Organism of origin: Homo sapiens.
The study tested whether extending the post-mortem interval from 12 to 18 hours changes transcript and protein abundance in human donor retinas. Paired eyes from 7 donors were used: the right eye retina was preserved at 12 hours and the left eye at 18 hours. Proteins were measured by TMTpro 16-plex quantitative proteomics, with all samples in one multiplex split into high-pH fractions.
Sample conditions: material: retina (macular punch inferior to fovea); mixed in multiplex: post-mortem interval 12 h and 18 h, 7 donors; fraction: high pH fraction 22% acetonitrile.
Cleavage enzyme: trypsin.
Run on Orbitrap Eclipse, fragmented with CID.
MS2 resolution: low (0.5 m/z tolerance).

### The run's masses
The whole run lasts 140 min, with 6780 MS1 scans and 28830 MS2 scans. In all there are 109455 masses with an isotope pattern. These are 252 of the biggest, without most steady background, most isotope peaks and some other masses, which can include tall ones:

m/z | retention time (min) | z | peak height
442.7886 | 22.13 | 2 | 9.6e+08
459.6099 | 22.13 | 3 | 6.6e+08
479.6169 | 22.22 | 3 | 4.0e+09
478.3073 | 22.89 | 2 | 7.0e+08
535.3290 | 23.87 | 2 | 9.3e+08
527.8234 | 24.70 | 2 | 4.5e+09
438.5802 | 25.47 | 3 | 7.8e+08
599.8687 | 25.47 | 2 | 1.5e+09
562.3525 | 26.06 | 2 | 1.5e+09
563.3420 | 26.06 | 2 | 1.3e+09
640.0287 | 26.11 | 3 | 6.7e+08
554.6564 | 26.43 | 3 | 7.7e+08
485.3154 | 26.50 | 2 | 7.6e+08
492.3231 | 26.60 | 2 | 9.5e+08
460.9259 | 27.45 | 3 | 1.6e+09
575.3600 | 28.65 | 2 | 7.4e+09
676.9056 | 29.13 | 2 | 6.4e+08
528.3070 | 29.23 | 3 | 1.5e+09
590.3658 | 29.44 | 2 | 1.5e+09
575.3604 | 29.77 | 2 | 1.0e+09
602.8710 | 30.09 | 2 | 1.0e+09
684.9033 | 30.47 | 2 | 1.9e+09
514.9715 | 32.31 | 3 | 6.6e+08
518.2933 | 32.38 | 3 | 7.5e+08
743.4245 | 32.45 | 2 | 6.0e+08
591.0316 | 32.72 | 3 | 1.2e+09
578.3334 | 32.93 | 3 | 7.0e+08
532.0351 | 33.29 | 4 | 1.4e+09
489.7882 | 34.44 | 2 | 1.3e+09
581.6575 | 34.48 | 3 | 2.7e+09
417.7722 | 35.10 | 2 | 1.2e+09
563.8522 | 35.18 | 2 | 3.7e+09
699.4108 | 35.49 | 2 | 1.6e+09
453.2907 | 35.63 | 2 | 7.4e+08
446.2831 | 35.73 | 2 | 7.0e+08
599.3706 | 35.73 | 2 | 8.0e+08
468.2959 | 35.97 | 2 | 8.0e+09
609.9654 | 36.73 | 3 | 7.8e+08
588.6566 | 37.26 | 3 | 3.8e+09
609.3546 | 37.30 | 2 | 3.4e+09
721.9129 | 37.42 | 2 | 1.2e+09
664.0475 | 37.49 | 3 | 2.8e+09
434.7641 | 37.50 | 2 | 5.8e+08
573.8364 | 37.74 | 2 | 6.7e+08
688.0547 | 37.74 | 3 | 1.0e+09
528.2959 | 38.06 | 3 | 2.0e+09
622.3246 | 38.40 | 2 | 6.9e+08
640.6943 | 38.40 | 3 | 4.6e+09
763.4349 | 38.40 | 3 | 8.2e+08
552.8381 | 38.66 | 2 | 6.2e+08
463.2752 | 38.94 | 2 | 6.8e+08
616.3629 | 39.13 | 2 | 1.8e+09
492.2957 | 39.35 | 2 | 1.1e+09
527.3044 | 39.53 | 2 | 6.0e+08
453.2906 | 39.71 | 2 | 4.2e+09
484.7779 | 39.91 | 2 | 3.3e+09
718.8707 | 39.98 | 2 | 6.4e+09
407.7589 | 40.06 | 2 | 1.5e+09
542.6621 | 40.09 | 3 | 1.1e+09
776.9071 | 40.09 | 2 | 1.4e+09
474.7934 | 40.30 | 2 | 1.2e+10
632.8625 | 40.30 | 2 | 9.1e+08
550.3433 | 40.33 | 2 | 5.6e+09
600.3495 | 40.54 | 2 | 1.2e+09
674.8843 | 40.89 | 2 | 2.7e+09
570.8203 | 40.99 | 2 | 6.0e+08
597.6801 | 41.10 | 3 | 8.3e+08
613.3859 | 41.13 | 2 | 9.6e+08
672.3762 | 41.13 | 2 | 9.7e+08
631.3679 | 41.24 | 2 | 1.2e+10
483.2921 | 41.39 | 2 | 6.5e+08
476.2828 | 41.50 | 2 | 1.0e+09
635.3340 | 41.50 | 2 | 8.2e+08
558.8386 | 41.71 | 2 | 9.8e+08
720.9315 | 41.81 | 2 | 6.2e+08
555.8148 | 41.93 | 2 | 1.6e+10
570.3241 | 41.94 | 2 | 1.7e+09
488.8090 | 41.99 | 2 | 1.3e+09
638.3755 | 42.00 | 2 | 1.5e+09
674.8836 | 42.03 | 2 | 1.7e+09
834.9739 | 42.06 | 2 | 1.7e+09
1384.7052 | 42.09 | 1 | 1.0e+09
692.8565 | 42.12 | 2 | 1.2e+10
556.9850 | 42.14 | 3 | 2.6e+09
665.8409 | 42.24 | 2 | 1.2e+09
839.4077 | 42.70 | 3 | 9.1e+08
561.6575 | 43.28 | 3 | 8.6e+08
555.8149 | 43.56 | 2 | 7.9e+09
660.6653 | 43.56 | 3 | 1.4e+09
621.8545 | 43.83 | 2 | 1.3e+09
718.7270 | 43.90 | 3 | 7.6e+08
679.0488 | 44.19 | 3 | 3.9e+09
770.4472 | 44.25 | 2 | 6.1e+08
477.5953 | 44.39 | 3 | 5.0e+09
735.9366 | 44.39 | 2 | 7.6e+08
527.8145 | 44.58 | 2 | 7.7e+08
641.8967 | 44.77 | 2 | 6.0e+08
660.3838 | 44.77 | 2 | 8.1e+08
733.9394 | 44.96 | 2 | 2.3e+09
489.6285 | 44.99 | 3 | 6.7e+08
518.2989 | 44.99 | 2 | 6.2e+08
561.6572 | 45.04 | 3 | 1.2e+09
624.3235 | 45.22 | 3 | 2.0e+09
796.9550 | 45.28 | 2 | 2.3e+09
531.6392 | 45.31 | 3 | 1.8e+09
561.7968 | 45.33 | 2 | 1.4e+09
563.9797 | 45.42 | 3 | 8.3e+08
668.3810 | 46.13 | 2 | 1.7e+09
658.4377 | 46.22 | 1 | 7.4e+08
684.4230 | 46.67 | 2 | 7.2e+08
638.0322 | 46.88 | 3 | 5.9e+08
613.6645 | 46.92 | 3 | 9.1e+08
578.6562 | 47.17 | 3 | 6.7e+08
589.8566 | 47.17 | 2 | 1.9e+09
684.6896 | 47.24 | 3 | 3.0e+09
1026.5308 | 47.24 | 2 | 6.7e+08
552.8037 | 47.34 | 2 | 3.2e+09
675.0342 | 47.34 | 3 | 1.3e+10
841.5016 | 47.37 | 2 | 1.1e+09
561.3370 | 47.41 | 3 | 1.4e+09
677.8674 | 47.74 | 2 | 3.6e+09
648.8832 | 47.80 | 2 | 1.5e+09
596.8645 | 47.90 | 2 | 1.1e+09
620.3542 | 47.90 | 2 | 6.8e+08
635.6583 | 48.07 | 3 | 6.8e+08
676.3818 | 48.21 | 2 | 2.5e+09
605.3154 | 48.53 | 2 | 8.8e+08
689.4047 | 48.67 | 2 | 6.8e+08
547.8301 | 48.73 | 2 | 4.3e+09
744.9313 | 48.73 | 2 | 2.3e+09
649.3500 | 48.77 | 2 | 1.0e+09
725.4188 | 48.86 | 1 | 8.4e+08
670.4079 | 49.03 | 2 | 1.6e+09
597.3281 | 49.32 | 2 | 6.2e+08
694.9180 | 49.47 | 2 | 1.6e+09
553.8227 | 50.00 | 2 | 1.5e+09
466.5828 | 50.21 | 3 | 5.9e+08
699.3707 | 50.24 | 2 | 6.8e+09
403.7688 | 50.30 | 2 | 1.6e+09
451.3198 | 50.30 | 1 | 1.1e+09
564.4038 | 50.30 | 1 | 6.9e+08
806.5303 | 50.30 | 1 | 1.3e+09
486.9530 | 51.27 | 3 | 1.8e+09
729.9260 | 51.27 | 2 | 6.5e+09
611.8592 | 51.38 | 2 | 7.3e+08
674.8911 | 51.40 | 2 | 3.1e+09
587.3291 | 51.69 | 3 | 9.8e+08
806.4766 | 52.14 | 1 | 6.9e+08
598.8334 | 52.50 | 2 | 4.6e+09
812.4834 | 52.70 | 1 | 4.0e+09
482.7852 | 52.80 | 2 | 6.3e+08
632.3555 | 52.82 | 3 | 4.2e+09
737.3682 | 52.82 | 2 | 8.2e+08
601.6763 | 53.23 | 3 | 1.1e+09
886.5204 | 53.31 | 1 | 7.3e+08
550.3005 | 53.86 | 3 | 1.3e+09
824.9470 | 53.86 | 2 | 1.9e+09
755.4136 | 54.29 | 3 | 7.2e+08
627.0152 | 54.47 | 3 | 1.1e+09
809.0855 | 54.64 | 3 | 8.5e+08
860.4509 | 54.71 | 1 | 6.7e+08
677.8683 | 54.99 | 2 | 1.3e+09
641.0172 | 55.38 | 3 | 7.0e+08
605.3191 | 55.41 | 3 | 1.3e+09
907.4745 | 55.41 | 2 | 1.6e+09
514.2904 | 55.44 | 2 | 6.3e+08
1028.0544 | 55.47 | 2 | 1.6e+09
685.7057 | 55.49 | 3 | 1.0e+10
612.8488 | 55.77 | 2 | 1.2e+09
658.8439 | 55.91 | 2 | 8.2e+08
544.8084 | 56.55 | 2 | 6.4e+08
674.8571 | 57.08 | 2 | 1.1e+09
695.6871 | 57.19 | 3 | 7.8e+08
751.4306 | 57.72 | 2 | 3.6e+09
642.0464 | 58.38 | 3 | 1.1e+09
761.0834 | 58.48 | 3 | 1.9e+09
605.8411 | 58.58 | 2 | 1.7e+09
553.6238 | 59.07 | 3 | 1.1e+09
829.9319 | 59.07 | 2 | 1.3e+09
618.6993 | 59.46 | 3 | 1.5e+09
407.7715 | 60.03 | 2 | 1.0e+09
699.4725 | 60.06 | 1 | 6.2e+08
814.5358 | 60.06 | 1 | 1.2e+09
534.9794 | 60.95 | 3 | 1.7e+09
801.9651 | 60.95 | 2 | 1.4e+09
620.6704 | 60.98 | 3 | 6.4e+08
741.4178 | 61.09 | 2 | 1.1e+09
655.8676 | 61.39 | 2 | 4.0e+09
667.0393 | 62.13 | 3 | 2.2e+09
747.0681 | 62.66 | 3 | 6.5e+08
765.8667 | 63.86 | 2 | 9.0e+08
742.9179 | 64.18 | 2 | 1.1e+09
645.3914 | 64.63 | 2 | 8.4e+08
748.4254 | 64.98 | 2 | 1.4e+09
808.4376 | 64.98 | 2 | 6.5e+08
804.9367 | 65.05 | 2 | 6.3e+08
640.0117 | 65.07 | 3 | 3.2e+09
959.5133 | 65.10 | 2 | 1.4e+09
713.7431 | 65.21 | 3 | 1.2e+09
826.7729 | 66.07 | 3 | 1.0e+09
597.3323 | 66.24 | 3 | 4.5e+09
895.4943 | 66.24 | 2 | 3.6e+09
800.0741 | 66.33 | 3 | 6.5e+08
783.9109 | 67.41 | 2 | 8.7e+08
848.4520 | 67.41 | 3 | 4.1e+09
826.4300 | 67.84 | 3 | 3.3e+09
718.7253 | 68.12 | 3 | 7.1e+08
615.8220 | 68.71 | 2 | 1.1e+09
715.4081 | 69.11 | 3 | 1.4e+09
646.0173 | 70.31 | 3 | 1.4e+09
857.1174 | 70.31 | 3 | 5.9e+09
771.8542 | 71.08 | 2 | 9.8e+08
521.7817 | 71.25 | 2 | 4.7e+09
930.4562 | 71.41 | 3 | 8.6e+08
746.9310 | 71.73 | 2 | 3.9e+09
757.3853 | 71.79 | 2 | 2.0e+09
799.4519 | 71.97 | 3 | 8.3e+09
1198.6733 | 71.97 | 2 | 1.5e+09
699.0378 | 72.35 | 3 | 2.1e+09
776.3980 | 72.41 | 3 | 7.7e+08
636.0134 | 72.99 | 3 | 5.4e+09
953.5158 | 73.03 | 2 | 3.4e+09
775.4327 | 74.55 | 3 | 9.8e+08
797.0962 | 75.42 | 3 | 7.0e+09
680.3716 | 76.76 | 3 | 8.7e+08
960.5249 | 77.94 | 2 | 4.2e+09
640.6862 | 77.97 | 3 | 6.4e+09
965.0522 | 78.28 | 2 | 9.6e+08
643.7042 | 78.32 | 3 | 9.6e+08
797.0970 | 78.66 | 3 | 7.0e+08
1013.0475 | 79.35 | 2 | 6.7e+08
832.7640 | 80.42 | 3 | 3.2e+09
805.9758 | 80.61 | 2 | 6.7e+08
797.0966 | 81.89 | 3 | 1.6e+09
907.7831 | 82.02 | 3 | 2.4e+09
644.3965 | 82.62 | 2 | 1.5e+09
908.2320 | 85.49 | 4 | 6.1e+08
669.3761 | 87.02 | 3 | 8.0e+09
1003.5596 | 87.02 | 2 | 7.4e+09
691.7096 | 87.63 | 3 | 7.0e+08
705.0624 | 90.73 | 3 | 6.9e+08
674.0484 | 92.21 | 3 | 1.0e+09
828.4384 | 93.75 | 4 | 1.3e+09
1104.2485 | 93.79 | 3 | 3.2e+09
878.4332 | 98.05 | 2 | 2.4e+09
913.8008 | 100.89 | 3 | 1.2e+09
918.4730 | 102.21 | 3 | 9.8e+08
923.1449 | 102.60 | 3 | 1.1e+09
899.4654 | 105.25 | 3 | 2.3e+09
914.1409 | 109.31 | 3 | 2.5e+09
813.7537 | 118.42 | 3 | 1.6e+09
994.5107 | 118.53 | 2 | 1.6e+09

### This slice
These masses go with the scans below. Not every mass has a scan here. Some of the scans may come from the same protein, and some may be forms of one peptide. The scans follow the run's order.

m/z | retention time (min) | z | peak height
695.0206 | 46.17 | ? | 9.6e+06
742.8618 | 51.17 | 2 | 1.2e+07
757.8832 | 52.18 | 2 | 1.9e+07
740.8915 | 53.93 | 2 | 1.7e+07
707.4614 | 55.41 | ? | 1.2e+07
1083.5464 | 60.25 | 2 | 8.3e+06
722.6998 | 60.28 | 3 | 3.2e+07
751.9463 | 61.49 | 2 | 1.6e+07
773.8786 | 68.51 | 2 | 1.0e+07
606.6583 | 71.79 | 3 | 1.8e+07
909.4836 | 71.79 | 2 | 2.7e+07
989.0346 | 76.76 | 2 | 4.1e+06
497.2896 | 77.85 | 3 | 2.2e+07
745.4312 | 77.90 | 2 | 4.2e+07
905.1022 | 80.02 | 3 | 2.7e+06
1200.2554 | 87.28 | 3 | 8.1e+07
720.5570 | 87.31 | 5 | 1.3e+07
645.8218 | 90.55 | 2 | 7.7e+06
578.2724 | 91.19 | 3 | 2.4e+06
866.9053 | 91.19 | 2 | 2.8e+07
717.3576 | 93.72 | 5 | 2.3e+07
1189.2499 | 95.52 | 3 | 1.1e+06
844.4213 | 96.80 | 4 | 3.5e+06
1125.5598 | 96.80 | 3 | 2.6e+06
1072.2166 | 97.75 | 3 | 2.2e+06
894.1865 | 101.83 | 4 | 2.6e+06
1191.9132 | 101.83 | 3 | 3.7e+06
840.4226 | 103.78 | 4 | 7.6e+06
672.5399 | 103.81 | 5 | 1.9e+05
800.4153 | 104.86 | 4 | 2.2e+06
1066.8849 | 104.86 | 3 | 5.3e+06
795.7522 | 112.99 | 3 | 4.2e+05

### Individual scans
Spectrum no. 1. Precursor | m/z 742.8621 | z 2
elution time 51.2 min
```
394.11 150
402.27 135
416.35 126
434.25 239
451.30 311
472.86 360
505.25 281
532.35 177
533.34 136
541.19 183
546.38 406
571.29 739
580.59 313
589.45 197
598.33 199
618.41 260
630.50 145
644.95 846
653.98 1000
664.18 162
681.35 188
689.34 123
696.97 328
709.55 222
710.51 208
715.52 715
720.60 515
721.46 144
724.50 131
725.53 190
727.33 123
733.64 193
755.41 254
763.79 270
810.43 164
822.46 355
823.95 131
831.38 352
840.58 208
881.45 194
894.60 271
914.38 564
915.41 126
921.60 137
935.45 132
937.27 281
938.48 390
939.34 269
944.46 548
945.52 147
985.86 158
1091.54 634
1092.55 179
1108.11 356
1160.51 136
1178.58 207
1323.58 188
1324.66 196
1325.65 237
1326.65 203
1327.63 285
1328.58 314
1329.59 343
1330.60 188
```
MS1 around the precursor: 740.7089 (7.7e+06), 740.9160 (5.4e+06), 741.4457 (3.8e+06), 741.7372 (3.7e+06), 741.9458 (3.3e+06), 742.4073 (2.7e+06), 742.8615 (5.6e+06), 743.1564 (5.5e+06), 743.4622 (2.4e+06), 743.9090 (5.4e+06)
Peak assignments:
y(3) 394.11
y(4) 541.19
y(7) 914.38
b(1) 434.25
b(2) 571.29
b(4) 831.38
b(4)++ 416.35
b(5) 944.46
b(5)++ 472.86
b(6) 1091.54
b(6)++ 546.38
b(7) 1178.58
b(8)++ 653.98
b(7)-H2O 1160.51
y(7) isotope 915.41
b(5) isotope 945.52
b(6) isotope 1092.55
Putative IDs:
1) [+304.2071]-EHPYLFSQC[+57.0215] (98%)
Protein: Leukotriene A-4 hydrolase (LTA4H, P09960)

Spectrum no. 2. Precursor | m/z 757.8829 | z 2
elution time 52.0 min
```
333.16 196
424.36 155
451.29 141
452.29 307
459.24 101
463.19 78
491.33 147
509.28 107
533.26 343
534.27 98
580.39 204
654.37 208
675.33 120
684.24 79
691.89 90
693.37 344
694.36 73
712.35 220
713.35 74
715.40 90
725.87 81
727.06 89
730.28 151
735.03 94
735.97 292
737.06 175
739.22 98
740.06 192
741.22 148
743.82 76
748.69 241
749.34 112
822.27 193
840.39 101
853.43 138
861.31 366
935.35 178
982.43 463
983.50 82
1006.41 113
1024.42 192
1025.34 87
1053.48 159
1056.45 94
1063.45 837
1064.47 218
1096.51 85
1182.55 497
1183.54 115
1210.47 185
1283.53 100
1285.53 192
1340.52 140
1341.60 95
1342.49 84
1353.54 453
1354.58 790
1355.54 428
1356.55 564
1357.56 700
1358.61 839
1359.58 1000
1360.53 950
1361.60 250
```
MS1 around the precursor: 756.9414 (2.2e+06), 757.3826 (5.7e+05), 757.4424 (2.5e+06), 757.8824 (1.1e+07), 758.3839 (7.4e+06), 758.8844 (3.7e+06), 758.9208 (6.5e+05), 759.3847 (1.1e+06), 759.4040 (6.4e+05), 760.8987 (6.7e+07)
Peak assignments:
y(3) 333.16
y(5) 533.26
y(7) 822.27
y(8) 935.35
y(9) 1006.41
y(10) 1063.45
b(1) 452.29
b(2) 509.28
b(3) 580.39
b(4) 693.37
b(5) 853.43
b(6) 982.43
b(7) 1053.48
b(8) 1182.55
b(9) 1283.53
b(10) 1340.52
b(2)-H2O 491.33
b(4)-H2O 675.33
a(1) 424.36
y(5) isotope 534.27
b(4) isotope 694.36
b(6) isotope 983.50
y(10) isotope 1064.47
b(8) isotope 1183.54
b(10) isotope 1341.60
Putative IDs:
1) [+304.2071]-FGALC[+57.0215]EAETGR (99%)
Protein: Agrin (AGRN, O00468)

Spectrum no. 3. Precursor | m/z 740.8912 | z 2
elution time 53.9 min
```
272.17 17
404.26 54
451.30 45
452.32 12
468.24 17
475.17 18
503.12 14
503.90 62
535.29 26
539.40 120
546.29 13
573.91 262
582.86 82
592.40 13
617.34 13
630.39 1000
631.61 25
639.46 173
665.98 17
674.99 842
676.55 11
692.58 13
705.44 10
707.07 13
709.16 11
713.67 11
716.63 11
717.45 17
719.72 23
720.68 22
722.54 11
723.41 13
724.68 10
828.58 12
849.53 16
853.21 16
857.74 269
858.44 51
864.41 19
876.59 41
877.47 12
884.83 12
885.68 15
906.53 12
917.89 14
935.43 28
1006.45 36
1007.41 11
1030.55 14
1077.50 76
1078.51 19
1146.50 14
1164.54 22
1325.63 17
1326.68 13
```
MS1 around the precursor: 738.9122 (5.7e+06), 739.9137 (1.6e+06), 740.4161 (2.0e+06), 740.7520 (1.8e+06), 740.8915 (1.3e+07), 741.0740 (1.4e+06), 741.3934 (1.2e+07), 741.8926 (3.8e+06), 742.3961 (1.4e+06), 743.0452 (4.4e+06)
Peak assignments:
y(4) 404.26
b(6) 935.43
b(7) 1006.45
b(8) 1077.50
b(9) 1164.54
b(7) isotope 1007.41
b(8) isotope 1078.51
Putative IDs:
1) [+304.2071]-SQNVMAAASIAN (90%)
Protein: T-complex protein 1 subunit alpha (TCP1, P17987)

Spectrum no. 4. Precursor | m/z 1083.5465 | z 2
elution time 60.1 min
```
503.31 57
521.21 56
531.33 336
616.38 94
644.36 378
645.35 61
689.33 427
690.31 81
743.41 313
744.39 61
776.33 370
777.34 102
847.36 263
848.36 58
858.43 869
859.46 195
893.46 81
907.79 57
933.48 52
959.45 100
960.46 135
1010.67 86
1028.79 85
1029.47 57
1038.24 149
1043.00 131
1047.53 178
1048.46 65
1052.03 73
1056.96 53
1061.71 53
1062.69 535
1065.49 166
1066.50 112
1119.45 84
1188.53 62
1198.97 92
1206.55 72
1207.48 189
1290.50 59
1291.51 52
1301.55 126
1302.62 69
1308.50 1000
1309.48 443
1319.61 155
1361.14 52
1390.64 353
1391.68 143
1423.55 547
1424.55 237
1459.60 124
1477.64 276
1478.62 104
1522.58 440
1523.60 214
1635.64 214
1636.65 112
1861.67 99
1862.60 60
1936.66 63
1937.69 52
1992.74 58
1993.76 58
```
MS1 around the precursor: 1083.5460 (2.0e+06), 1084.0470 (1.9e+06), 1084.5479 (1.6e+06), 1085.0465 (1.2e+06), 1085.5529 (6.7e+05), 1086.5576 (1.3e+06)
Peak assignments:
y(4) 521.21
y(6) 689.33
y(7) 776.33
y(8) 847.36
y(9) 960.46
y(10) 1047.53
y(11) 1207.48
y(12) 1308.50
y(13) 1423.55
y(14) 1522.58
y(15) 1635.64
b(2) 531.33
b(3) 644.36
b(4) 743.41
b(5) 858.43
b(6) 959.45
b(7) 1119.45
b(8) 1206.55
b(9) 1319.61
b(10) 1390.64
b(11) 1477.64
y(10)-H2O 1029.47
y(12)-H2O 1290.50
b(8)-H2O 1188.53
b(9)-H2O 1301.55
b(11)-H2O 1459.60
a(2) 503.31
a(3) 616.38
b(3) isotope 645.35
y(6) isotope 690.31
b(4) isotope 744.39
y(7) isotope 777.34
y(8) isotope 848.36
b(5) isotope 859.46
y(10) isotope 1048.46
y(12) isotope 1309.48
b(10) isotope 1391.68
y(13) isotope 1424.55
b(11) isotope 1478.62
y(14) isotope 1523.60
y(15) isotope 1636.65
Putative IDs:
1) [+304.2071]-PEIVDTC[+57.0215]SLASPASVC[+57.0215]R (99%)
Protein: Leukotriene A-4 hydrolase (LTA4H, P09960)

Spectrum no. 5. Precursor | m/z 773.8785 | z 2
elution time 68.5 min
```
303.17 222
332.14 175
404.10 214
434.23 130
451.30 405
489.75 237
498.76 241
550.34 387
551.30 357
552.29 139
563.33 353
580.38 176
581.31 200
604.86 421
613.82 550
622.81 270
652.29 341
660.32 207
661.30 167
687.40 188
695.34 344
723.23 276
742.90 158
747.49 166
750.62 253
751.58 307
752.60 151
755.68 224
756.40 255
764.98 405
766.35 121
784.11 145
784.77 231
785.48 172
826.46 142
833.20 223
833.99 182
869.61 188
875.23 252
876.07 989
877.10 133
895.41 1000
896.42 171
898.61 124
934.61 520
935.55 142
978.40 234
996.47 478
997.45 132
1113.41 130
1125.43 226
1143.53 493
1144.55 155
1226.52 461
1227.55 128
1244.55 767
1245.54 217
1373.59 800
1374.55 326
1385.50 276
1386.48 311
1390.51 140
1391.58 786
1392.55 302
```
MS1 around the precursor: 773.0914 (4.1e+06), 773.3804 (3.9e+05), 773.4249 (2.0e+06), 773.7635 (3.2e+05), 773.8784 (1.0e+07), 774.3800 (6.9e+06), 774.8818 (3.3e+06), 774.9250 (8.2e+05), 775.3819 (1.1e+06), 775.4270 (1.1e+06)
Peak assignments:
y(2) 303.17
y(3) 404.10
y(5) 652.29
y(9) 1113.41
b(1) 434.23
b(2) 581.31
b(3) 695.34
b(4) 766.35
b(5) 895.41
b(6) 996.47
b(7) 1143.53
b(8) 1244.55
b(9) 1391.58
b(2)-H2O 563.33
b(6)-H2O 978.40
b(7)-H2O 1125.43
parent-H2O++ 764.98
b(5) isotope 896.42
b(6) isotope 997.45
b(7) isotope 1144.55
b(8) isotope 1245.54
b(9) isotope 1392.55
Putative IDs:
1) [+304.2071]-EFNAETFTFH (99%)
Protein: Albumin (ALB, P02768)

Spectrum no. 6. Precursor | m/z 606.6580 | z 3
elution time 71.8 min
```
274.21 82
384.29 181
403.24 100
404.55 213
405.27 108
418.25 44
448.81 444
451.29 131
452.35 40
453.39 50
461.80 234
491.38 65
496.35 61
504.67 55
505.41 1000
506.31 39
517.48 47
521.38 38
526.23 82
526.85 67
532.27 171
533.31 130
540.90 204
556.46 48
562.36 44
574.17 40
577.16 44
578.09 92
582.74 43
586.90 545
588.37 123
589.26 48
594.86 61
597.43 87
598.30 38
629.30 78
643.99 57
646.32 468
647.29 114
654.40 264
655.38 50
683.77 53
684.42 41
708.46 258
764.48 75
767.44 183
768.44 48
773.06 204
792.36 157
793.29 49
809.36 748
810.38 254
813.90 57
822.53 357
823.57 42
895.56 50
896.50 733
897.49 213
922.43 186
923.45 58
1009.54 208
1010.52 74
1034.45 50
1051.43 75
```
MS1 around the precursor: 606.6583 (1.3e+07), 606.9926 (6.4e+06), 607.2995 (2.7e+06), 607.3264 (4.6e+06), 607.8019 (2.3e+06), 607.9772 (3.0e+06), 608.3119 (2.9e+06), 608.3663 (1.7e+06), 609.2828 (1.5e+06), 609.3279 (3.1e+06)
Peak assignments:
y(2) 274.21
y(3) 403.24
y(4) 532.27
y(5) 646.32
y(6) 809.36
y(6)++ 405.27
y(7) 922.43
y(7)++ 461.80
y(8) 1051.43
y(8)++ 526.23
y(9)++ 582.74
b(2) 491.38
b(3) 654.40
b(4) 767.44
b(4)++ 384.29
b(5) 896.50
b(5)++ 448.81
b(6) 1009.54
b(6)++ 505.41
b(7)++ 586.90
b(8)++ 643.99
b(10)++ 773.06
b(11)++ 822.53
y(5)-NH3 629.30
y(6)-NH3 792.36
y(8)-NH3 1034.45
b(6)-H2O++ 496.35
b(7)-H2O++ 578.09
y(5) isotope 647.29
b(4) isotope 768.44
y(6)-NH3 isotope 793.29
y(6) isotope 810.38
b(5) isotope 897.49
y(7) isotope 923.45
b(6) isotope 1010.52
Putative IDs:
1) [+304.2071]-VSYLEIYNEEVR (99%)
Protein: Kinesin-like protein KIF3A (KIF3A, Q9Y496)

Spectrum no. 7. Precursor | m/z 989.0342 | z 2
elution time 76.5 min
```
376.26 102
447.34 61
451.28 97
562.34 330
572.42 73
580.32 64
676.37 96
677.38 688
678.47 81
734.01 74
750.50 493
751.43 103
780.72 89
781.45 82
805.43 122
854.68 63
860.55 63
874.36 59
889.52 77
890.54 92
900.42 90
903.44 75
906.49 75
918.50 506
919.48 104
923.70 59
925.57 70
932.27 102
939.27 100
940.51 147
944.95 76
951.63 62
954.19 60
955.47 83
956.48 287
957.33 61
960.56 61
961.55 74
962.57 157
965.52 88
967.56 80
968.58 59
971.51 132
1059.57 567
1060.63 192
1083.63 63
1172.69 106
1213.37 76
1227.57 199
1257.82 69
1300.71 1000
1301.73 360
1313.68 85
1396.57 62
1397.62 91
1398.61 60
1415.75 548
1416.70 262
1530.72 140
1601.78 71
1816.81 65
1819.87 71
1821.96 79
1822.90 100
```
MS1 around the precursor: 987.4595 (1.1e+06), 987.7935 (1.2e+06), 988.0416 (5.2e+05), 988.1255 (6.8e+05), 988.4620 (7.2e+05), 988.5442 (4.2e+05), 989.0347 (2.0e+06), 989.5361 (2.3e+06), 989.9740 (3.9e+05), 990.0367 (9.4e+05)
Peak assignments:
y(6) 750.50
y(8) 962.57
y(9) 1059.57
y(10) 1172.69
y(12) 1300.71
y(13) 1415.75
y(14) 1530.72
y(15) 1601.78
b(1) 376.26
b(2) 447.34
b(3) 562.34
b(4) 677.38
b(6) 805.43
b(7) 918.50
b(10) 1227.57
b(7)-H2O 900.42
a(7) 890.54
b(4) isotope 678.47
y(6) isotope 751.43
b(7) isotope 919.48
y(9) isotope 1060.63
y(12) isotope 1301.73
y(13) isotope 1416.70
Putative IDs:
1) [+304.2071]-AAN[+0.9840]N[+0.9840]GALPPDLSYIVR (99%)
Protein: Cytochrome c1, heme protein, mitochondrial (CYC1, P08574)

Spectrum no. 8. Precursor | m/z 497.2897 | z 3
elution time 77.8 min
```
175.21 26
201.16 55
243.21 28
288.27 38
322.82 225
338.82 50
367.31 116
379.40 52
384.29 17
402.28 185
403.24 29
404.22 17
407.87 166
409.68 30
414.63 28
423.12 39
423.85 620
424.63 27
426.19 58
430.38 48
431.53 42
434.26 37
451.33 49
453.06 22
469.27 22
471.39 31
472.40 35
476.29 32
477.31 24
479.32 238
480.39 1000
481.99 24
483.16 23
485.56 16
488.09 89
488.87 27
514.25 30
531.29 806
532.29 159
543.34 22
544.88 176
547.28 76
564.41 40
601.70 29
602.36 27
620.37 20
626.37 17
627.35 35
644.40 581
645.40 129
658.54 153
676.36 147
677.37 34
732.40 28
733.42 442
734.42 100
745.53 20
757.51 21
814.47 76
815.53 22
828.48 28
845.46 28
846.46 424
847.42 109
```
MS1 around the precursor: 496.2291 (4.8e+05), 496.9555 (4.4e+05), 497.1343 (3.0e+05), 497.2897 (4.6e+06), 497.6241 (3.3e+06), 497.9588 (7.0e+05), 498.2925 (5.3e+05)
Peak assignments:
y(1) 175.21
y(2) 288.27
y(3) 402.28
y(4) 531.29
y(5) 644.40
y(5)++ 322.82
y(6) 757.51
y(6)++ 379.40
y(7) 814.47
y(7)++ 407.87
y(8)++ 472.40
b(1) 434.26
b(2) 547.28
b(3) 676.36
b(4) 733.42
b(4)++ 367.31
b(5) 846.46
b(5)++ 423.85
b(6)++ 480.39
b(7)++ 544.88
b(9)++ 658.54
y(4)-NH3 514.25
b(5)-H2O 828.48
y(3) isotope 403.24
y(4) isotope 532.29
y(5) isotope 645.40
b(3) isotope 677.37
b(4) isotope 734.42
y(7) isotope 815.53
b(5) isotope 847.42
Putative IDs:
1) [+304.2071]-EIEGLLENIR (99%)
Protein: Kinesin-like protein KIF3A (KIF3A, Q9Y496)

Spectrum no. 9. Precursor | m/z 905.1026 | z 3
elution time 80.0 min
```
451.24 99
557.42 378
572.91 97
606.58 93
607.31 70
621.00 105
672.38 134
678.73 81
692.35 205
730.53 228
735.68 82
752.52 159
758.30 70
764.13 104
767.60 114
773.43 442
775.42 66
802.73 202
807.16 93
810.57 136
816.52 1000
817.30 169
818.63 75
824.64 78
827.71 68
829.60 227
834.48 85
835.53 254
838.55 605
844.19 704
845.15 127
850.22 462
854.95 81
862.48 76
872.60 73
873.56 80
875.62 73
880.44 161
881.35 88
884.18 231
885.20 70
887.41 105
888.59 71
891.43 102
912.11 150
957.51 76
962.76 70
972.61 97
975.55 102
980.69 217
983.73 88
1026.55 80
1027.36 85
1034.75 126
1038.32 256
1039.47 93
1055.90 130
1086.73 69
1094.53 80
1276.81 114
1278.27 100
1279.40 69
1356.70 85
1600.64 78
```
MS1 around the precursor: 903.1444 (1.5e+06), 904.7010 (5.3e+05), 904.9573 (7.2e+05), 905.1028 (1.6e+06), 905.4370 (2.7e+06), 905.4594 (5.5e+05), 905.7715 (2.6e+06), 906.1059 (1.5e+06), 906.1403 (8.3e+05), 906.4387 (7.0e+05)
Peak assignments:
y(7) 891.43
y(13) 1600.64
y(16)++ 972.61
b(7)++ 557.42
b(9)++ 672.38
b(11)++ 802.73
b(12)++ 838.55
b(13)++ 912.11
b(16)+++ 730.53
b(17)+++ 773.43
b(18)+++ 816.52
b(19)+++ 850.22
b(12)-H2O++ 829.60
b(10)++ or b(4)-H2O 752.52
b(14)++ or b(6)-H2O 980.69
y(8) or b(15)++ 1038.32
Putative IDs:
1) [+304.2071]-LVRPEVDVMC[+57.0215]TAFHDNEETF (90%)
Protein: Albumin (ALB, P02768)

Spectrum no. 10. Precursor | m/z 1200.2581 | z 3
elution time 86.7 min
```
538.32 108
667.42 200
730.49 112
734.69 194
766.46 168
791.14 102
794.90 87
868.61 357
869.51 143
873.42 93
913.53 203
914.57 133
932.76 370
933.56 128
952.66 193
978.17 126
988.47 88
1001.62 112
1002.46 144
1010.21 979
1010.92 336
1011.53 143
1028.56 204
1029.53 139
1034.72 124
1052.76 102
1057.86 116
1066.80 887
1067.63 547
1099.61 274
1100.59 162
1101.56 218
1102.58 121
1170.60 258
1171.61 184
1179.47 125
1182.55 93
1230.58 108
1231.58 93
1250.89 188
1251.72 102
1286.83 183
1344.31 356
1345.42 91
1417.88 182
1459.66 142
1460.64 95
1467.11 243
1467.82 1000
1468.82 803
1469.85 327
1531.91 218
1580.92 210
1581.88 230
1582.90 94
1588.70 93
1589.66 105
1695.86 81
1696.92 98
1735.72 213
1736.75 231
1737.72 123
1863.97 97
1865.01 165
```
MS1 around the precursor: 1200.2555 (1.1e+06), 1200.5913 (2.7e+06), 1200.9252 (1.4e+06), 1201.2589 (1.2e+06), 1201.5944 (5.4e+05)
Peak assignments:
y(2) 538.32
y(3) 667.42
y(4) 766.46
y(5) 913.53
y(6) 1028.56
y(7) 1099.61
y(8) 1170.60
y(11) 1467.82
y(11)++ 734.69
y(12) 1580.92
y(12)++ 791.14
y(13) 1695.86
y(15) 1863.97
y(15)++ 932.76
b(5) 873.42
b(6) 1002.46
b(7) 1101.56
b(8) 1230.58
b(10) 1459.66
b(10)++ 730.49
b(11) 1588.70
b(11)++ 794.90
b(12) 1735.72
b(12)++ 868.61
b(14)++ 952.66
b(15)++ 1010.21
b(16)++ 1066.80
b(20)++ 1250.89
b(24)++ 1467.11
y(6)-NH3 1011.53
y(5) isotope 914.57
y(6) isotope 1029.53
y(7) isotope 1100.59
b(7) isotope 1102.58
y(8) isotope 1171.61
b(8) isotope 1231.58
b(10) isotope 1460.64
y(11) isotope 1468.82
y(12) isotope 1581.88
b(11) isotope 1589.66
y(13) isotope 1696.92
b(12) isotope 1736.75
Putative IDs:
1) [+304.2071]-SHC[+57.0215]IAEVENDEM[+15.9949]PADLPSLAADFVESK[+304.2071] (99%)
Protein: Albumin (ALB, P02768)

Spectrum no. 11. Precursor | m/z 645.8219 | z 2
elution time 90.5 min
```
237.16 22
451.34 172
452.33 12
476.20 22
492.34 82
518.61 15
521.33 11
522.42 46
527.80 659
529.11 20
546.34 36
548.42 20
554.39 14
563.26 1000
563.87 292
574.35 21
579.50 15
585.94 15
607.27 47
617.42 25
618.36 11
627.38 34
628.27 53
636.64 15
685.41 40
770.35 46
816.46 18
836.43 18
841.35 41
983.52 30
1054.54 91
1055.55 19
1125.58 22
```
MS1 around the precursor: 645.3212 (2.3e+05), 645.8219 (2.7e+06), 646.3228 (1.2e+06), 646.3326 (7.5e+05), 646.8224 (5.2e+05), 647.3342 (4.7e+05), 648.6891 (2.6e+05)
Peak assignments:
y(2) 237.16
y(6) 685.41
b(5) 836.43
b(6) 983.52
b(7) 1054.54
b(8) 1125.58
b(7) isotope 1055.55
Putative IDs:
1) [+304.2071]-AVMDDFAAF (90%)
Protein: Albumin (ALB, P02768)

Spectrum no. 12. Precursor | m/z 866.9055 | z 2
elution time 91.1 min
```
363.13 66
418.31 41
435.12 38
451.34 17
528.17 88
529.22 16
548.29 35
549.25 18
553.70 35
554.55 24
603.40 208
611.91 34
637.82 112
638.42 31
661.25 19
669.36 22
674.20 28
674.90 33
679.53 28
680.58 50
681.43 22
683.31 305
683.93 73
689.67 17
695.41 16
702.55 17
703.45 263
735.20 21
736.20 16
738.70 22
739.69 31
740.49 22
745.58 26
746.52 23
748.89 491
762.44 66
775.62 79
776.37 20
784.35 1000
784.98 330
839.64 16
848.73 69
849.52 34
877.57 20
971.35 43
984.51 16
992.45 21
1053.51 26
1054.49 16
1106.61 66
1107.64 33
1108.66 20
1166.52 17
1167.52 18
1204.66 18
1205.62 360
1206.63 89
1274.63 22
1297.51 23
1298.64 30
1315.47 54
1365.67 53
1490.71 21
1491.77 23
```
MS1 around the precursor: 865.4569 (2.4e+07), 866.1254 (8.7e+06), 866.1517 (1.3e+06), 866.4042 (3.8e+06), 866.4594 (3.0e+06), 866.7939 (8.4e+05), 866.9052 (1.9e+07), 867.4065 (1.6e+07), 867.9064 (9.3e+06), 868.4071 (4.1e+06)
Peak assignments:
y(4) 528.17
y(8) 971.35
y(11) 1315.47
b(1) 418.31
b(4) 762.44
b(6) 992.45
b(7) 1106.61
b(8) 1205.62
b(9) 1365.67
y(11)-H2O 1297.51
y(4) isotope 529.22
b(7) isotope 1107.64
b(8) isotope 1206.63
Putative IDs:
1) [+304.2071]-IC[+57.0215]ALDDNVC[+57.0215]MAF (90%)
Protein: Proteasome subunit alpha type-7 (PSMA7, O14818)

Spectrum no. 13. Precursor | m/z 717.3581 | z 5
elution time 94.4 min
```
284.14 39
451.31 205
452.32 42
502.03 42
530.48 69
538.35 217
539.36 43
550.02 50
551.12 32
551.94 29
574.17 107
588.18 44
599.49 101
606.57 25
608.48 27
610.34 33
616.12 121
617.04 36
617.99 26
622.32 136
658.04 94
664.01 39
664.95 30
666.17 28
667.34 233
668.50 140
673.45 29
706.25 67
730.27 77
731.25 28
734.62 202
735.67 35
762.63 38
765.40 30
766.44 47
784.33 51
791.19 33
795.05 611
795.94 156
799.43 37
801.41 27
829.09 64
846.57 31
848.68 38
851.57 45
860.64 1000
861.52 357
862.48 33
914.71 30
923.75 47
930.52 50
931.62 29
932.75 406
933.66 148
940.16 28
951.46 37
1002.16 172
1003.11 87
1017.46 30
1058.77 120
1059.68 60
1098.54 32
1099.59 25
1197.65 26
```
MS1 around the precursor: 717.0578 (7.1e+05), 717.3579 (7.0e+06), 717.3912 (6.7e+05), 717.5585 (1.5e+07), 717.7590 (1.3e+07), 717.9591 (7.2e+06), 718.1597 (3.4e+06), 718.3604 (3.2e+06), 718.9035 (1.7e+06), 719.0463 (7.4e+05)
Compared with scan 10, the neutral mass is about 16.00 Da lighter. Shared peaks include scan 10's b(11)++, y(2), y(3), y(4), y(11)++ and y(15)++. Moved by the same mass, divided by the ion's charge: scan 10's b(12)++ to 860.64, b(15)++ to 1002.16.
Peak assignments:
y(1) 451.31
y(2) 538.35
y(3) 667.34
y(4) 766.44
y(11)++ 734.62
y(13)++ 848.68
y(15)++ 932.75
b(8)++ 616.12
b(11)++ 795.05
b(12)++ 860.64
b(15)++ 1002.16
b(16)++ or y(26)-H2O+++ 1058.77
y(1) isotope 452.32
y(2) isotope 539.36
Putative IDs:
1) [+304.2071]-SHC[+57.0215]IAEVENDEMPADLPSLAADFVESK[+304.2071] (99%)
Protein: Albumin (ALB, P02768)

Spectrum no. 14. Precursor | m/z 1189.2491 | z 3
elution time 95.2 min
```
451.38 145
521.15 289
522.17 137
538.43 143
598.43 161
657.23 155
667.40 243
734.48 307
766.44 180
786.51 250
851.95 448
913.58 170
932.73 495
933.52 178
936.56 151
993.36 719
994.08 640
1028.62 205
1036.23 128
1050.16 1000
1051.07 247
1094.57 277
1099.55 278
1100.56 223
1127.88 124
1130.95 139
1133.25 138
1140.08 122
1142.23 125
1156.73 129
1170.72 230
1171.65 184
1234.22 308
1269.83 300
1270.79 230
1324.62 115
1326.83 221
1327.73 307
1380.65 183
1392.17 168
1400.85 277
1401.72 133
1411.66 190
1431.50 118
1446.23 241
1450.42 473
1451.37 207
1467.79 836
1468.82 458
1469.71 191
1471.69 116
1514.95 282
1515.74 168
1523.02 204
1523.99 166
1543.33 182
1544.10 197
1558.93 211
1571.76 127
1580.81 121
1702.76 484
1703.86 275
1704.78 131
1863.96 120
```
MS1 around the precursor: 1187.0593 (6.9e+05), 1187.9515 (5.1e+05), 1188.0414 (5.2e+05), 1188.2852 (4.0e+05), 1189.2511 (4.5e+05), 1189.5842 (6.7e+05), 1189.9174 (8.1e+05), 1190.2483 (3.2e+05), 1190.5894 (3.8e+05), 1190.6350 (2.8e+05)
Against scan 13, the neutral mass is about 17.03 Da lighter. Recurring here: that scan's y(1), y(2), y(3), y(4), y(11)++ and y(15)++. Moved by the same mass, divided by the ion's charge: that scan's b(11)++ to 786.51, b(12)++ to 851.95, b(15)++ to 993.36.
Peak assignments:
y(1) 451.38
y(2) 538.43
y(3) 667.40
y(4) 766.44
y(5) 913.58
y(6) 1028.62
y(7) 1099.55
y(8) 1170.72
y(11) 1467.79
y(11)++ 734.48
y(12) 1580.81
y(15) 1863.96
y(15)++ 932.73
b(11) 1571.76
b(11)++ 786.51
b(12) 1702.76
b(12)++ 851.95
b(15)++ 993.36
b(16)++ 1050.16
b(18)++ 1142.23
b(20)++ 1234.22
b(21)++ 1269.83
b(23)++ 1400.85
b(24)++ 1450.42
b(25)++ 1514.95
b(18)-H2O++ 1133.25
y(7) isotope 1100.56
y(8) isotope 1171.65
y(11) isotope 1468.82
b(12) isotope 1703.86
Putative IDs:
1) [+304.2071]-SHC[+57.0215]IAEVEN[-17.0265]DEMPADLPSLAADFVESK[+304.2071] (65%)
2) something else (35%)
Protein: Albumin (ALB, P02768), if the peptide is right

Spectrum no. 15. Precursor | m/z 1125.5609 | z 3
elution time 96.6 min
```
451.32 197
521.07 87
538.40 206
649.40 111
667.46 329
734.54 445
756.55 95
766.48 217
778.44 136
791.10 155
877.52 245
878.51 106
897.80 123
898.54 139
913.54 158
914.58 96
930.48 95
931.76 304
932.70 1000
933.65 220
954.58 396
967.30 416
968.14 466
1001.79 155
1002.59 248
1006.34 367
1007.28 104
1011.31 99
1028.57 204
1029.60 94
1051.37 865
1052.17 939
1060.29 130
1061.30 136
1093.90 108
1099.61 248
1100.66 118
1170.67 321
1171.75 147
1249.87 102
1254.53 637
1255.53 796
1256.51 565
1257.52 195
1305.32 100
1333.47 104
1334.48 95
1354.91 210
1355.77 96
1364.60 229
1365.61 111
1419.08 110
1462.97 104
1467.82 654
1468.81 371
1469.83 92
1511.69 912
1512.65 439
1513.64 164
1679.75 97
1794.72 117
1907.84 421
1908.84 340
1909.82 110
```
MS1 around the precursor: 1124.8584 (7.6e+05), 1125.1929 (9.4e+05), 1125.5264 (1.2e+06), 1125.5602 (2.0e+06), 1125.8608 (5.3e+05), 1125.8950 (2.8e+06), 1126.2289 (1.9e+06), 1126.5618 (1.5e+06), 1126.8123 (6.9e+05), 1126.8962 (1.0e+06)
Relative to scan 10, this peptide measures about 224.09 Da lighter. The peaks in common include scan 10's y(5), y(6), y(7), y(8), y(11), y(11)++, y(12)++ and y(15)++. Shifted by that mass: that scan's b(5) to 649.40 (b(3) here), b(6) to 778.44 (b(4) here), b(7) to 877.52 (b(5) here), b(11) to 1364.60 (b(9) here), b(12) to 1511.69 (b(10) here).
Peak assignments:
y(1) 451.32
y(2) 538.40
y(3) 667.46
y(4) 766.48
y(5) 913.54
y(6) 1028.57
y(7) 1099.61
y(8) 1170.67
y(11) 1467.82
y(11)++ 734.54
y(12)++ 791.10
y(15)++ 932.70
y(16)++ 1006.34
y(20)++ 1249.87
b(3) 649.40
b(4) 778.44
b(5) 877.52
b(9) 1364.60
b(10) 1511.69
b(10)++ 756.55
b(12) 1679.75
b(13) 1794.72
b(13)++ 897.80
b(14) 1907.84
b(14)++ 954.58
b(21)++ 1305.32
b(23)++ 1419.08
b(24)++ 1462.97
b(22)++ or y(22)-H2O++ 1354.91
b(5) isotope 878.51
y(5) isotope 914.58
y(6) isotope 1029.60
y(7) isotope 1100.66
y(8) isotope 1171.75
b(9) isotope 1365.61
y(11) isotope 1468.81
b(10) isotope 1512.65
b(14) isotope 1908.84
Putative IDs:
1) [+304.2071]-C[+57.0215]IAEVENDEM[+15.9949]PADLPSLAADFVESK[+304.2071] (98%)
Protein: Albumin (ALB, P02768)

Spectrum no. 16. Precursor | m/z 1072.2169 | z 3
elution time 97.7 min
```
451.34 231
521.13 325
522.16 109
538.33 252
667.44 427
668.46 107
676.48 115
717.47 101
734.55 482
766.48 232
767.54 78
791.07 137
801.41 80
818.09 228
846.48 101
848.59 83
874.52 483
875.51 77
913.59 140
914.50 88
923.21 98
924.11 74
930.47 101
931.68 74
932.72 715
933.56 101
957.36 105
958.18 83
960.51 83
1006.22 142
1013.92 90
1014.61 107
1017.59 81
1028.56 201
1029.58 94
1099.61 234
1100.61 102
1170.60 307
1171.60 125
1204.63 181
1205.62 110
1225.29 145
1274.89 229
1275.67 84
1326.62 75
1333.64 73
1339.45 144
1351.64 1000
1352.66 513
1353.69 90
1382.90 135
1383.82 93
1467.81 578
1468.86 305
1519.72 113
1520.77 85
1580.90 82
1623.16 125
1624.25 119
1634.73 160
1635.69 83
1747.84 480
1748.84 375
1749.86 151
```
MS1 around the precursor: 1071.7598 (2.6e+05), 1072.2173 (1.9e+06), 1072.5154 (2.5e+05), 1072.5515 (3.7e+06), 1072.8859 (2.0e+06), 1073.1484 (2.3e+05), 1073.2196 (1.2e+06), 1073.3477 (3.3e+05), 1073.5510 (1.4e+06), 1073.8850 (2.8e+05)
Relative to scan 15, this peptide measures about 160.03 Da lighter. The peaks in common include scan 15's y(6), y(7), y(8), y(11), y(11)++, y(12)++, y(15)++ and y(16)++. Shifted by that mass, divided by the ion's charge: that scan's b(5) to 717.47 (b(4) here), b(9) to 1204.63 (b(8) here), b(10) to 1351.64 (b(9) here), b(10)++ to 676.48 (b(9)++ here), b(12) to 1519.72 (b(11) here).
Peak assignments:
y(1) 451.34
y(2) 538.33
y(3) 667.44
y(4) 766.48
y(5) 913.59
y(6) 1028.56
y(7) 1099.61
y(8) 1170.60
y(11) 1467.81
y(11)++ 734.55
y(12) 1580.90
y(12)++ 791.07
y(13)++ 848.59
y(15)++ 932.72
y(16)++ 1006.22
b(4) 717.47
b(5) 846.48
b(6) 960.51
b(8) 1204.63
b(9) 1351.64
b(9)++ 676.48
b(11) 1519.72
b(12) 1634.73
b(12)++ 818.09
b(13) 1747.84
b(13)++ 874.52
b(14)++ 923.21
b(20)++ 1225.29
b(21)++ 1274.89
b(22)++ 1339.45
b(23)++ 1382.90
b(9)-H2O 1333.64
y(3) isotope 668.46
y(4) isotope 767.54
y(5) isotope 914.50
y(6) isotope 1029.58
y(7) isotope 1100.61
y(8) isotope 1171.60
b(8) isotope 1205.62
b(9) isotope 1352.66
y(11) isotope 1468.86
b(11) isotope 1520.77
b(12) isotope 1635.69
b(13) isotope 1748.84
Putative IDs:
1) [+304.2071]-IAEVENDEM[+15.9949]PADLPSLAADFVESK[+304.2071] (99%)
Protein: Albumin (ALB, P02768)

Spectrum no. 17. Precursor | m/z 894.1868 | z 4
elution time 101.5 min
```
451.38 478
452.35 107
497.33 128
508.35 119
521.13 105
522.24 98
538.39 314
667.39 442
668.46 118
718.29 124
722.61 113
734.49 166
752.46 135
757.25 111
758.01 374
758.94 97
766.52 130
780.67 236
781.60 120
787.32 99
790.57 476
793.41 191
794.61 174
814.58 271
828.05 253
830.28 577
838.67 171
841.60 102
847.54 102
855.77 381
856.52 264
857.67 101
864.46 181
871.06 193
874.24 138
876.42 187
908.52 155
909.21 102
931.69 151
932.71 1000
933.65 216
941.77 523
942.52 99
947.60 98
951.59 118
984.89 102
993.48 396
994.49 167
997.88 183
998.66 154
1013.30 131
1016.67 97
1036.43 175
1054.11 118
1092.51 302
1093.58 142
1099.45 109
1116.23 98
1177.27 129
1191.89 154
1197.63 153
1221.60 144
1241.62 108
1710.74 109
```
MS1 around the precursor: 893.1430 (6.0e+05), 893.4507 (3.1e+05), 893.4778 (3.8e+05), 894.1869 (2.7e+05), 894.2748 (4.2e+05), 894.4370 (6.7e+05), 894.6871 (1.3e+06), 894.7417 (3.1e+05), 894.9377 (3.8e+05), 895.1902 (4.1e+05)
Relative to scan 13, the neutral mass is about 9.04 Da lighter. Shared peaks include that scan's y(1), y(2), y(3), y(4), y(11)++ and y(15)++. Shifted by that mass, divided by the ion's charge: that scan's b(11)++ to 790.57, b(12)++ to 855.77.
Peak assignments:
y(1) 451.38
y(2) 538.39
y(3) 667.39
y(4) 766.52
y(11)++ 734.49
y(15)++ 932.71
y(19)++ 1177.27
y(20)++ 1241.62
b(4) 793.41
b(5) 864.46
b(6) 993.48
b(6)++ 497.33
b(7) 1092.51
b(8) 1221.60
b(11)++ 790.57
b(12) 1710.74
b(12)++ 855.77
b(15)++ or y(16)++ 997.88
y(1) isotope 452.35
b(6) isotope 994.49
b(7) isotope 1093.58
Putative IDs:
1) [+304.2071]-SHC[+47.9847]IAEVENDEMPADLPSLAADFVESK[+304.2071] (85%)
2) something else (15%)
Protein: Albumin (ALB, P02768)

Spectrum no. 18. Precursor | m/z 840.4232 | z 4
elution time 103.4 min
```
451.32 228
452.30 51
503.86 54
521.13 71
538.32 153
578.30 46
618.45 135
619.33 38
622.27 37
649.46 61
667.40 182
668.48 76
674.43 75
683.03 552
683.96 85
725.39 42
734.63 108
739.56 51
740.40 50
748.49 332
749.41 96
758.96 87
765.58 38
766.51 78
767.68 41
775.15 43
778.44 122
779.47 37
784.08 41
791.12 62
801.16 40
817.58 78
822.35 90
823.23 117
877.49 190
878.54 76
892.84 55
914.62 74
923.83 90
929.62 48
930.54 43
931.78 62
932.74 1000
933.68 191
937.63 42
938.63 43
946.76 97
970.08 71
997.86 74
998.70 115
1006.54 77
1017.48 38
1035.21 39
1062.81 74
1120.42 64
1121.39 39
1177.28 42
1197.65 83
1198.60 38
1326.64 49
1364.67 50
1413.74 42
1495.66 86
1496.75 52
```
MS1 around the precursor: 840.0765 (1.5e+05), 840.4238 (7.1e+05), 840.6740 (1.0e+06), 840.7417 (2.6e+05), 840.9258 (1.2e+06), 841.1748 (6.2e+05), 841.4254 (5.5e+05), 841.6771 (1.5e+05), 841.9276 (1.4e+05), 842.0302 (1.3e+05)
Compared with scan 15, the neutral mass is about 16.00 Da lighter. Recurring here: that scan's b(9), y(1), y(2), y(3), y(4), y(11)++, y(12)++ and y(15)++. Moved by the same mass, divided by the ion's charge: that scan's b(10) to 1495.66, b(14)++ to 946.76.
Peak assignments:
y(1) 451.32
y(2) 538.32
y(3) 667.40
y(4) 766.51
y(11)++ 734.63
y(12)++ 791.12
y(15)++ 932.74
y(19)++ 1177.28
b(2) 578.30
b(4) 778.44
b(5) 877.49
b(6) 1006.54
b(8)++ 618.45
b(9) 1364.67
b(9)++ 683.03
b(10) 1495.66
b(14)++ 946.76
y(4)-H2O or b(10)++ 748.49
y(1) isotope 452.30
y(3) isotope 668.48
y(4) isotope 767.68
b(4) isotope 779.47
b(5) isotope 878.54
b(10) isotope 1496.75
Putative IDs:
1) [+304.2071]-C[+57.0215]IAEVENDEMPADLPSLAADFVESK[+304.2071] (99%)
Protein: Albumin (ALB, P02768)

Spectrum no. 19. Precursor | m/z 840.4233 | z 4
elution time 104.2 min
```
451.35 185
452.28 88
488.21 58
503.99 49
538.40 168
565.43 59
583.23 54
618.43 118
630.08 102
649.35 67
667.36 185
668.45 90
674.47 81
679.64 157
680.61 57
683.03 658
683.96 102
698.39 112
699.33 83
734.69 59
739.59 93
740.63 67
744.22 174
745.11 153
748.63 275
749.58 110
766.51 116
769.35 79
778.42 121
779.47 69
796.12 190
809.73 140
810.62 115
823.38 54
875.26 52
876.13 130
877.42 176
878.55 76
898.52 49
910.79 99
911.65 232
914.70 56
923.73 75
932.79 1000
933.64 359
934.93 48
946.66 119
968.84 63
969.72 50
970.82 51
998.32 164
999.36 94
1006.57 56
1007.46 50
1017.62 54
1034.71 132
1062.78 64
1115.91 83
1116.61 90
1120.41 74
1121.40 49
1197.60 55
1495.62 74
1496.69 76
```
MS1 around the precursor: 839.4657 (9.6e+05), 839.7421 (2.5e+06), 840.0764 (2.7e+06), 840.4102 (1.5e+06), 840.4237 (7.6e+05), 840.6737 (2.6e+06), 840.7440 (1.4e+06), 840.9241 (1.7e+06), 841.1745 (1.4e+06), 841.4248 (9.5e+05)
The same precursor as scan 18. Recurring here: that scan's b(9)++, b(10), b(14)++, y(1), y(2), y(3), y(4) and y(15)++.
Peak assignments:
y(1) 451.35
y(2) 538.40
y(3) 667.36
y(4) 766.51
y(15)++ 932.79
y(16)++ 998.32
y(17)++ 1062.78
b(3) 649.35
b(4) 778.42
b(5) 877.42
b(6) 1006.57
b(8)++ 618.43
b(9)++ 683.03
b(10) 1495.62
b(14)++ 946.66
b(12)-H2O++ 823.38
y(3) isotope 668.45
b(4) isotope 779.47
b(5) isotope 878.55
b(10) isotope 1496.69
Putative IDs:
1) [+304.2071]-C[+57.0215]IAEVENDEMPADLPSLAADFVESK[+304.2071] (99%)
Protein: Albumin (ALB, P02768)

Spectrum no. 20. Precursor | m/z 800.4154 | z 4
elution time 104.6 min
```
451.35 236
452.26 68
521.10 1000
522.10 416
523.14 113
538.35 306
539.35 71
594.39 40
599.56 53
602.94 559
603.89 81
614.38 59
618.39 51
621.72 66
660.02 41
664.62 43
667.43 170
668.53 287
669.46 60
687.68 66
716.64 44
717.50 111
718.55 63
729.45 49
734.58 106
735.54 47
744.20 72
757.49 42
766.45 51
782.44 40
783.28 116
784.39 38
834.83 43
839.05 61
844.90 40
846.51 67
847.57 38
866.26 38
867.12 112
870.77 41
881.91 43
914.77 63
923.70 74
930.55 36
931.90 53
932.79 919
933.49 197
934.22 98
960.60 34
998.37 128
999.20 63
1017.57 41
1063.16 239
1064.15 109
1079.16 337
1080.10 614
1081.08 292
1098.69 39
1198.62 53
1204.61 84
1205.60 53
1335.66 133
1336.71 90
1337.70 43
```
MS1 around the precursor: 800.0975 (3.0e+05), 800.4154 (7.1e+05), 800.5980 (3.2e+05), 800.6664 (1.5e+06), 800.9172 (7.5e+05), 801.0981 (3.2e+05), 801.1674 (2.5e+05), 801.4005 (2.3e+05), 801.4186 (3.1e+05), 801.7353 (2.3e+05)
Compared with scan 16, the neutral mass is about 16.00 Da lighter. The peaks in common include scan 16's b(6), b(8), y(1), y(2), y(3), y(4), y(11)++ and y(15)++. Shifted by that mass, divided by the ion's charge: scan 16's b(9) to 1335.66, b(9)++ to 668.53, y(16)++ to 998.37.
Peak assignments:
y(1) 451.35
y(2) 538.35
y(3) 667.43
y(4) 766.45
y(11)++ 734.58
y(15)++ 932.79
y(16)++ 998.37
b(3) 618.39
b(4) 717.50
b(5) 846.51
b(6) 960.60
b(8) 1204.61
b(8)++ 602.94
b(9) 1335.66
b(9)++ 668.53
y(1) isotope 452.26
y(2) isotope 539.35
b(4) isotope 718.55
b(5) isotope 847.57
b(8) isotope 1205.60
b(9) isotope 1336.71
Putative IDs:
1) [+304.2071]-IAEVENDEMPADLPSLAADFVESK[+304.2071] (90%)
Protein: Albumin (ALB, P02768)

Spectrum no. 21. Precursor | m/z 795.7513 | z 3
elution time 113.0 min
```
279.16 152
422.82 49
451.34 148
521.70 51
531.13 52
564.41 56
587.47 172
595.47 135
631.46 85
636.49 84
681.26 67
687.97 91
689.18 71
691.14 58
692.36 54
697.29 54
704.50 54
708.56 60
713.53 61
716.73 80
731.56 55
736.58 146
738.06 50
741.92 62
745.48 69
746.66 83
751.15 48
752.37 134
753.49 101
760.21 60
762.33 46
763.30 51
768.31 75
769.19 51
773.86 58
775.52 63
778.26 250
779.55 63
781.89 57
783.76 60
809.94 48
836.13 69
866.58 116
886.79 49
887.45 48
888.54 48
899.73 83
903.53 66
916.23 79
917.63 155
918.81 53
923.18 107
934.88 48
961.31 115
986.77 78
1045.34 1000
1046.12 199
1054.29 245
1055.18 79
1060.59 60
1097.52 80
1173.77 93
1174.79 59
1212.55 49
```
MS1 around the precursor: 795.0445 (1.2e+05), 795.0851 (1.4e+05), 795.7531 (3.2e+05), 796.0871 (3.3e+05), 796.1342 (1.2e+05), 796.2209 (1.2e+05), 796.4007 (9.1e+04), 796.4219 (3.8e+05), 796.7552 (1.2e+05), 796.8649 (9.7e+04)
Peak assignments:
y(2) 279.16
y(10) 1097.52
y(11) 1212.55
b(4) 731.56
b(7) 1060.59
b(8) 1173.77
b(8)++ 587.47
b(11)++ 751.15
b(13)++ 836.13
b(15)++ 961.31
b(17)++ 1054.29
y(6)-H2O 697.29
y(7)-H2O 768.31
b(4)-H2O 713.53
b(17)-H2O++ 1045.34
b(14)++ or a(6) 917.63
b(8) isotope 1174.79
Putative IDs:
1) [+304.2071]-LVVDLTDIDPDVAYSSVPY (90%)
Protein: Leukotriene A-4 hydrolase (LTA4H, P09960)

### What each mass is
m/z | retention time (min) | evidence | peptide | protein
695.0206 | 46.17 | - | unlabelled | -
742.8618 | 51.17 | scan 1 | [+304.2071]-EHPYLFSQC[+57.0215] | LTA4H
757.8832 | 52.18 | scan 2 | [+304.2071]-FGALC[+57.0215]EAETGR | AGRN
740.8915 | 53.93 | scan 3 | [+304.2071]-SQNVMAAASIAN | TCP1
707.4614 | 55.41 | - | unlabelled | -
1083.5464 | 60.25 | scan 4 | [+304.2071]-PEIVDTC[+57.0215]SLASPASVC[+57.0215]R | LTA4H
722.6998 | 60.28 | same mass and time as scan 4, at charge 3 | [+304.2071]-PEIVDTC[+57.0215]SLASPASVC[+57.0215]R | LTA4H
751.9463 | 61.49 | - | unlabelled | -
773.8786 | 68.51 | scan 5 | [+304.2071]-EFNAETFTFH | ALB
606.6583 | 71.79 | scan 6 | [+304.2071]-VSYLEIYNEEVR | KIF3A
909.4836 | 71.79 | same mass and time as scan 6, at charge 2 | [+304.2071]-VSYLEIYNEEVR | KIF3A
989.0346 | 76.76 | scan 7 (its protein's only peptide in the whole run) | [+304.2071]-AAN[+0.9840]N[+0.9840]GALPPDLSYIVR | CYC1 (rests on one peptide)
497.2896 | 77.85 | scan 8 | [+304.2071]-EIEGLLENIR | KIF3A
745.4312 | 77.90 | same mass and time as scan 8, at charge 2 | [+304.2071]-EIEGLLENIR | KIF3A
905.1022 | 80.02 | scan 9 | [+304.2071]-LVRPEVDVMC[+57.0215]TAFHDNEETF | ALB
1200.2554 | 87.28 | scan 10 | [+304.2071]-SHC[+57.0215]IAEVENDEM[+15.9949]PADLPSLAADFVESK[+304.2071] | ALB
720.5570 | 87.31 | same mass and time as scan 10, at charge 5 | [+304.2071]-SHC[+57.0215]IAEVENDEM[+15.9949]PADLPSLAADFVESK[+304.2071] | ALB
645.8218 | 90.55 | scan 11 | [+304.2071]-AVMDDFAAF | ALB
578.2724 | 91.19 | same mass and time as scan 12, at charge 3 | [+304.2071]-IC[+57.0215]ALDDNVC[+57.0215]MAF | PSMA7
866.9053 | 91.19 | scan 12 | [+304.2071]-IC[+57.0215]ALDDNVC[+57.0215]MAF | PSMA7
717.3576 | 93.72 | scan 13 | [+304.2071]-SHC[+57.0215]IAEVENDEMPADLPSLAADFVESK[+304.2071] | ALB
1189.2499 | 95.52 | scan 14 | [+304.2071]-SHC[+57.0215]IAEVEN[-17.0265]DEMPADLPSLAADFVESK[+304.2071] (uncertain) | ALB, if the peptide is right
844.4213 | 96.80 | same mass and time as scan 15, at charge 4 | [+304.2071]-C[+57.0215]IAEVENDEM[+15.9949]PADLPSLAADFVESK[+304.2071] | ALB
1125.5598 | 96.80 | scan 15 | [+304.2071]-C[+57.0215]IAEVENDEM[+15.9949]PADLPSLAADFVESK[+304.2071] | ALB
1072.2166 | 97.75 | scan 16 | [+304.2071]-IAEVENDEM[+15.9949]PADLPSLAADFVESK[+304.2071] | ALB
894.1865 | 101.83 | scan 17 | [+304.2071]-SHC[+47.9847]IAEVENDEMPADLPSLAADFVESK[+304.2071] | ALB
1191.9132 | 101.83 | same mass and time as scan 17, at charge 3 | [+304.2071]-SHC[+47.9847]IAEVENDEMPADLPSLAADFVESK[+304.2071] | ALB
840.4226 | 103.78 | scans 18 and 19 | [+304.2071]-C[+57.0215]IAEVENDEMPADLPSLAADFVESK[+304.2071] | ALB
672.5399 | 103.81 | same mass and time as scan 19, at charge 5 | [+304.2071]-C[+57.0215]IAEVENDEMPADLPSLAADFVESK[+304.2071] | ALB
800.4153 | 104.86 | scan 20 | [+304.2071]-IAEVENDEMPADLPSLAADFVESK[+304.2071] | ALB
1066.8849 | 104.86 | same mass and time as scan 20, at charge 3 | [+304.2071]-IAEVENDEMPADLPSLAADFVESK[+304.2071] | ALB
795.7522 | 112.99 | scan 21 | [+304.2071]-LVVDLTDIDPDVAYSSVPY | LTA4H

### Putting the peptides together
- Scans 1, 4 and 21: 3 peptides of Leukotriene A-4 hydrolase (LTA4H, P09960). These scans cover residues 2-18, 128-136 and 366-384 of its 611 residues.
- Scans 5, 9, 10, 11, 13, 15, 16, 17, 18, 19 and 20: 6 peptides of Albumin (ALB, P02768). These scans cover residues 139-158, 311-337, 525-534 and 570-578 of its 609 residues. Scan 14 may belong here too.
- Scans 6 and 8: 2 peptides of Kinesin-like protein KIF3A (KIF3A, Q9Y496). These scans cover residues 147-158 and 570-579 of its 699 residues.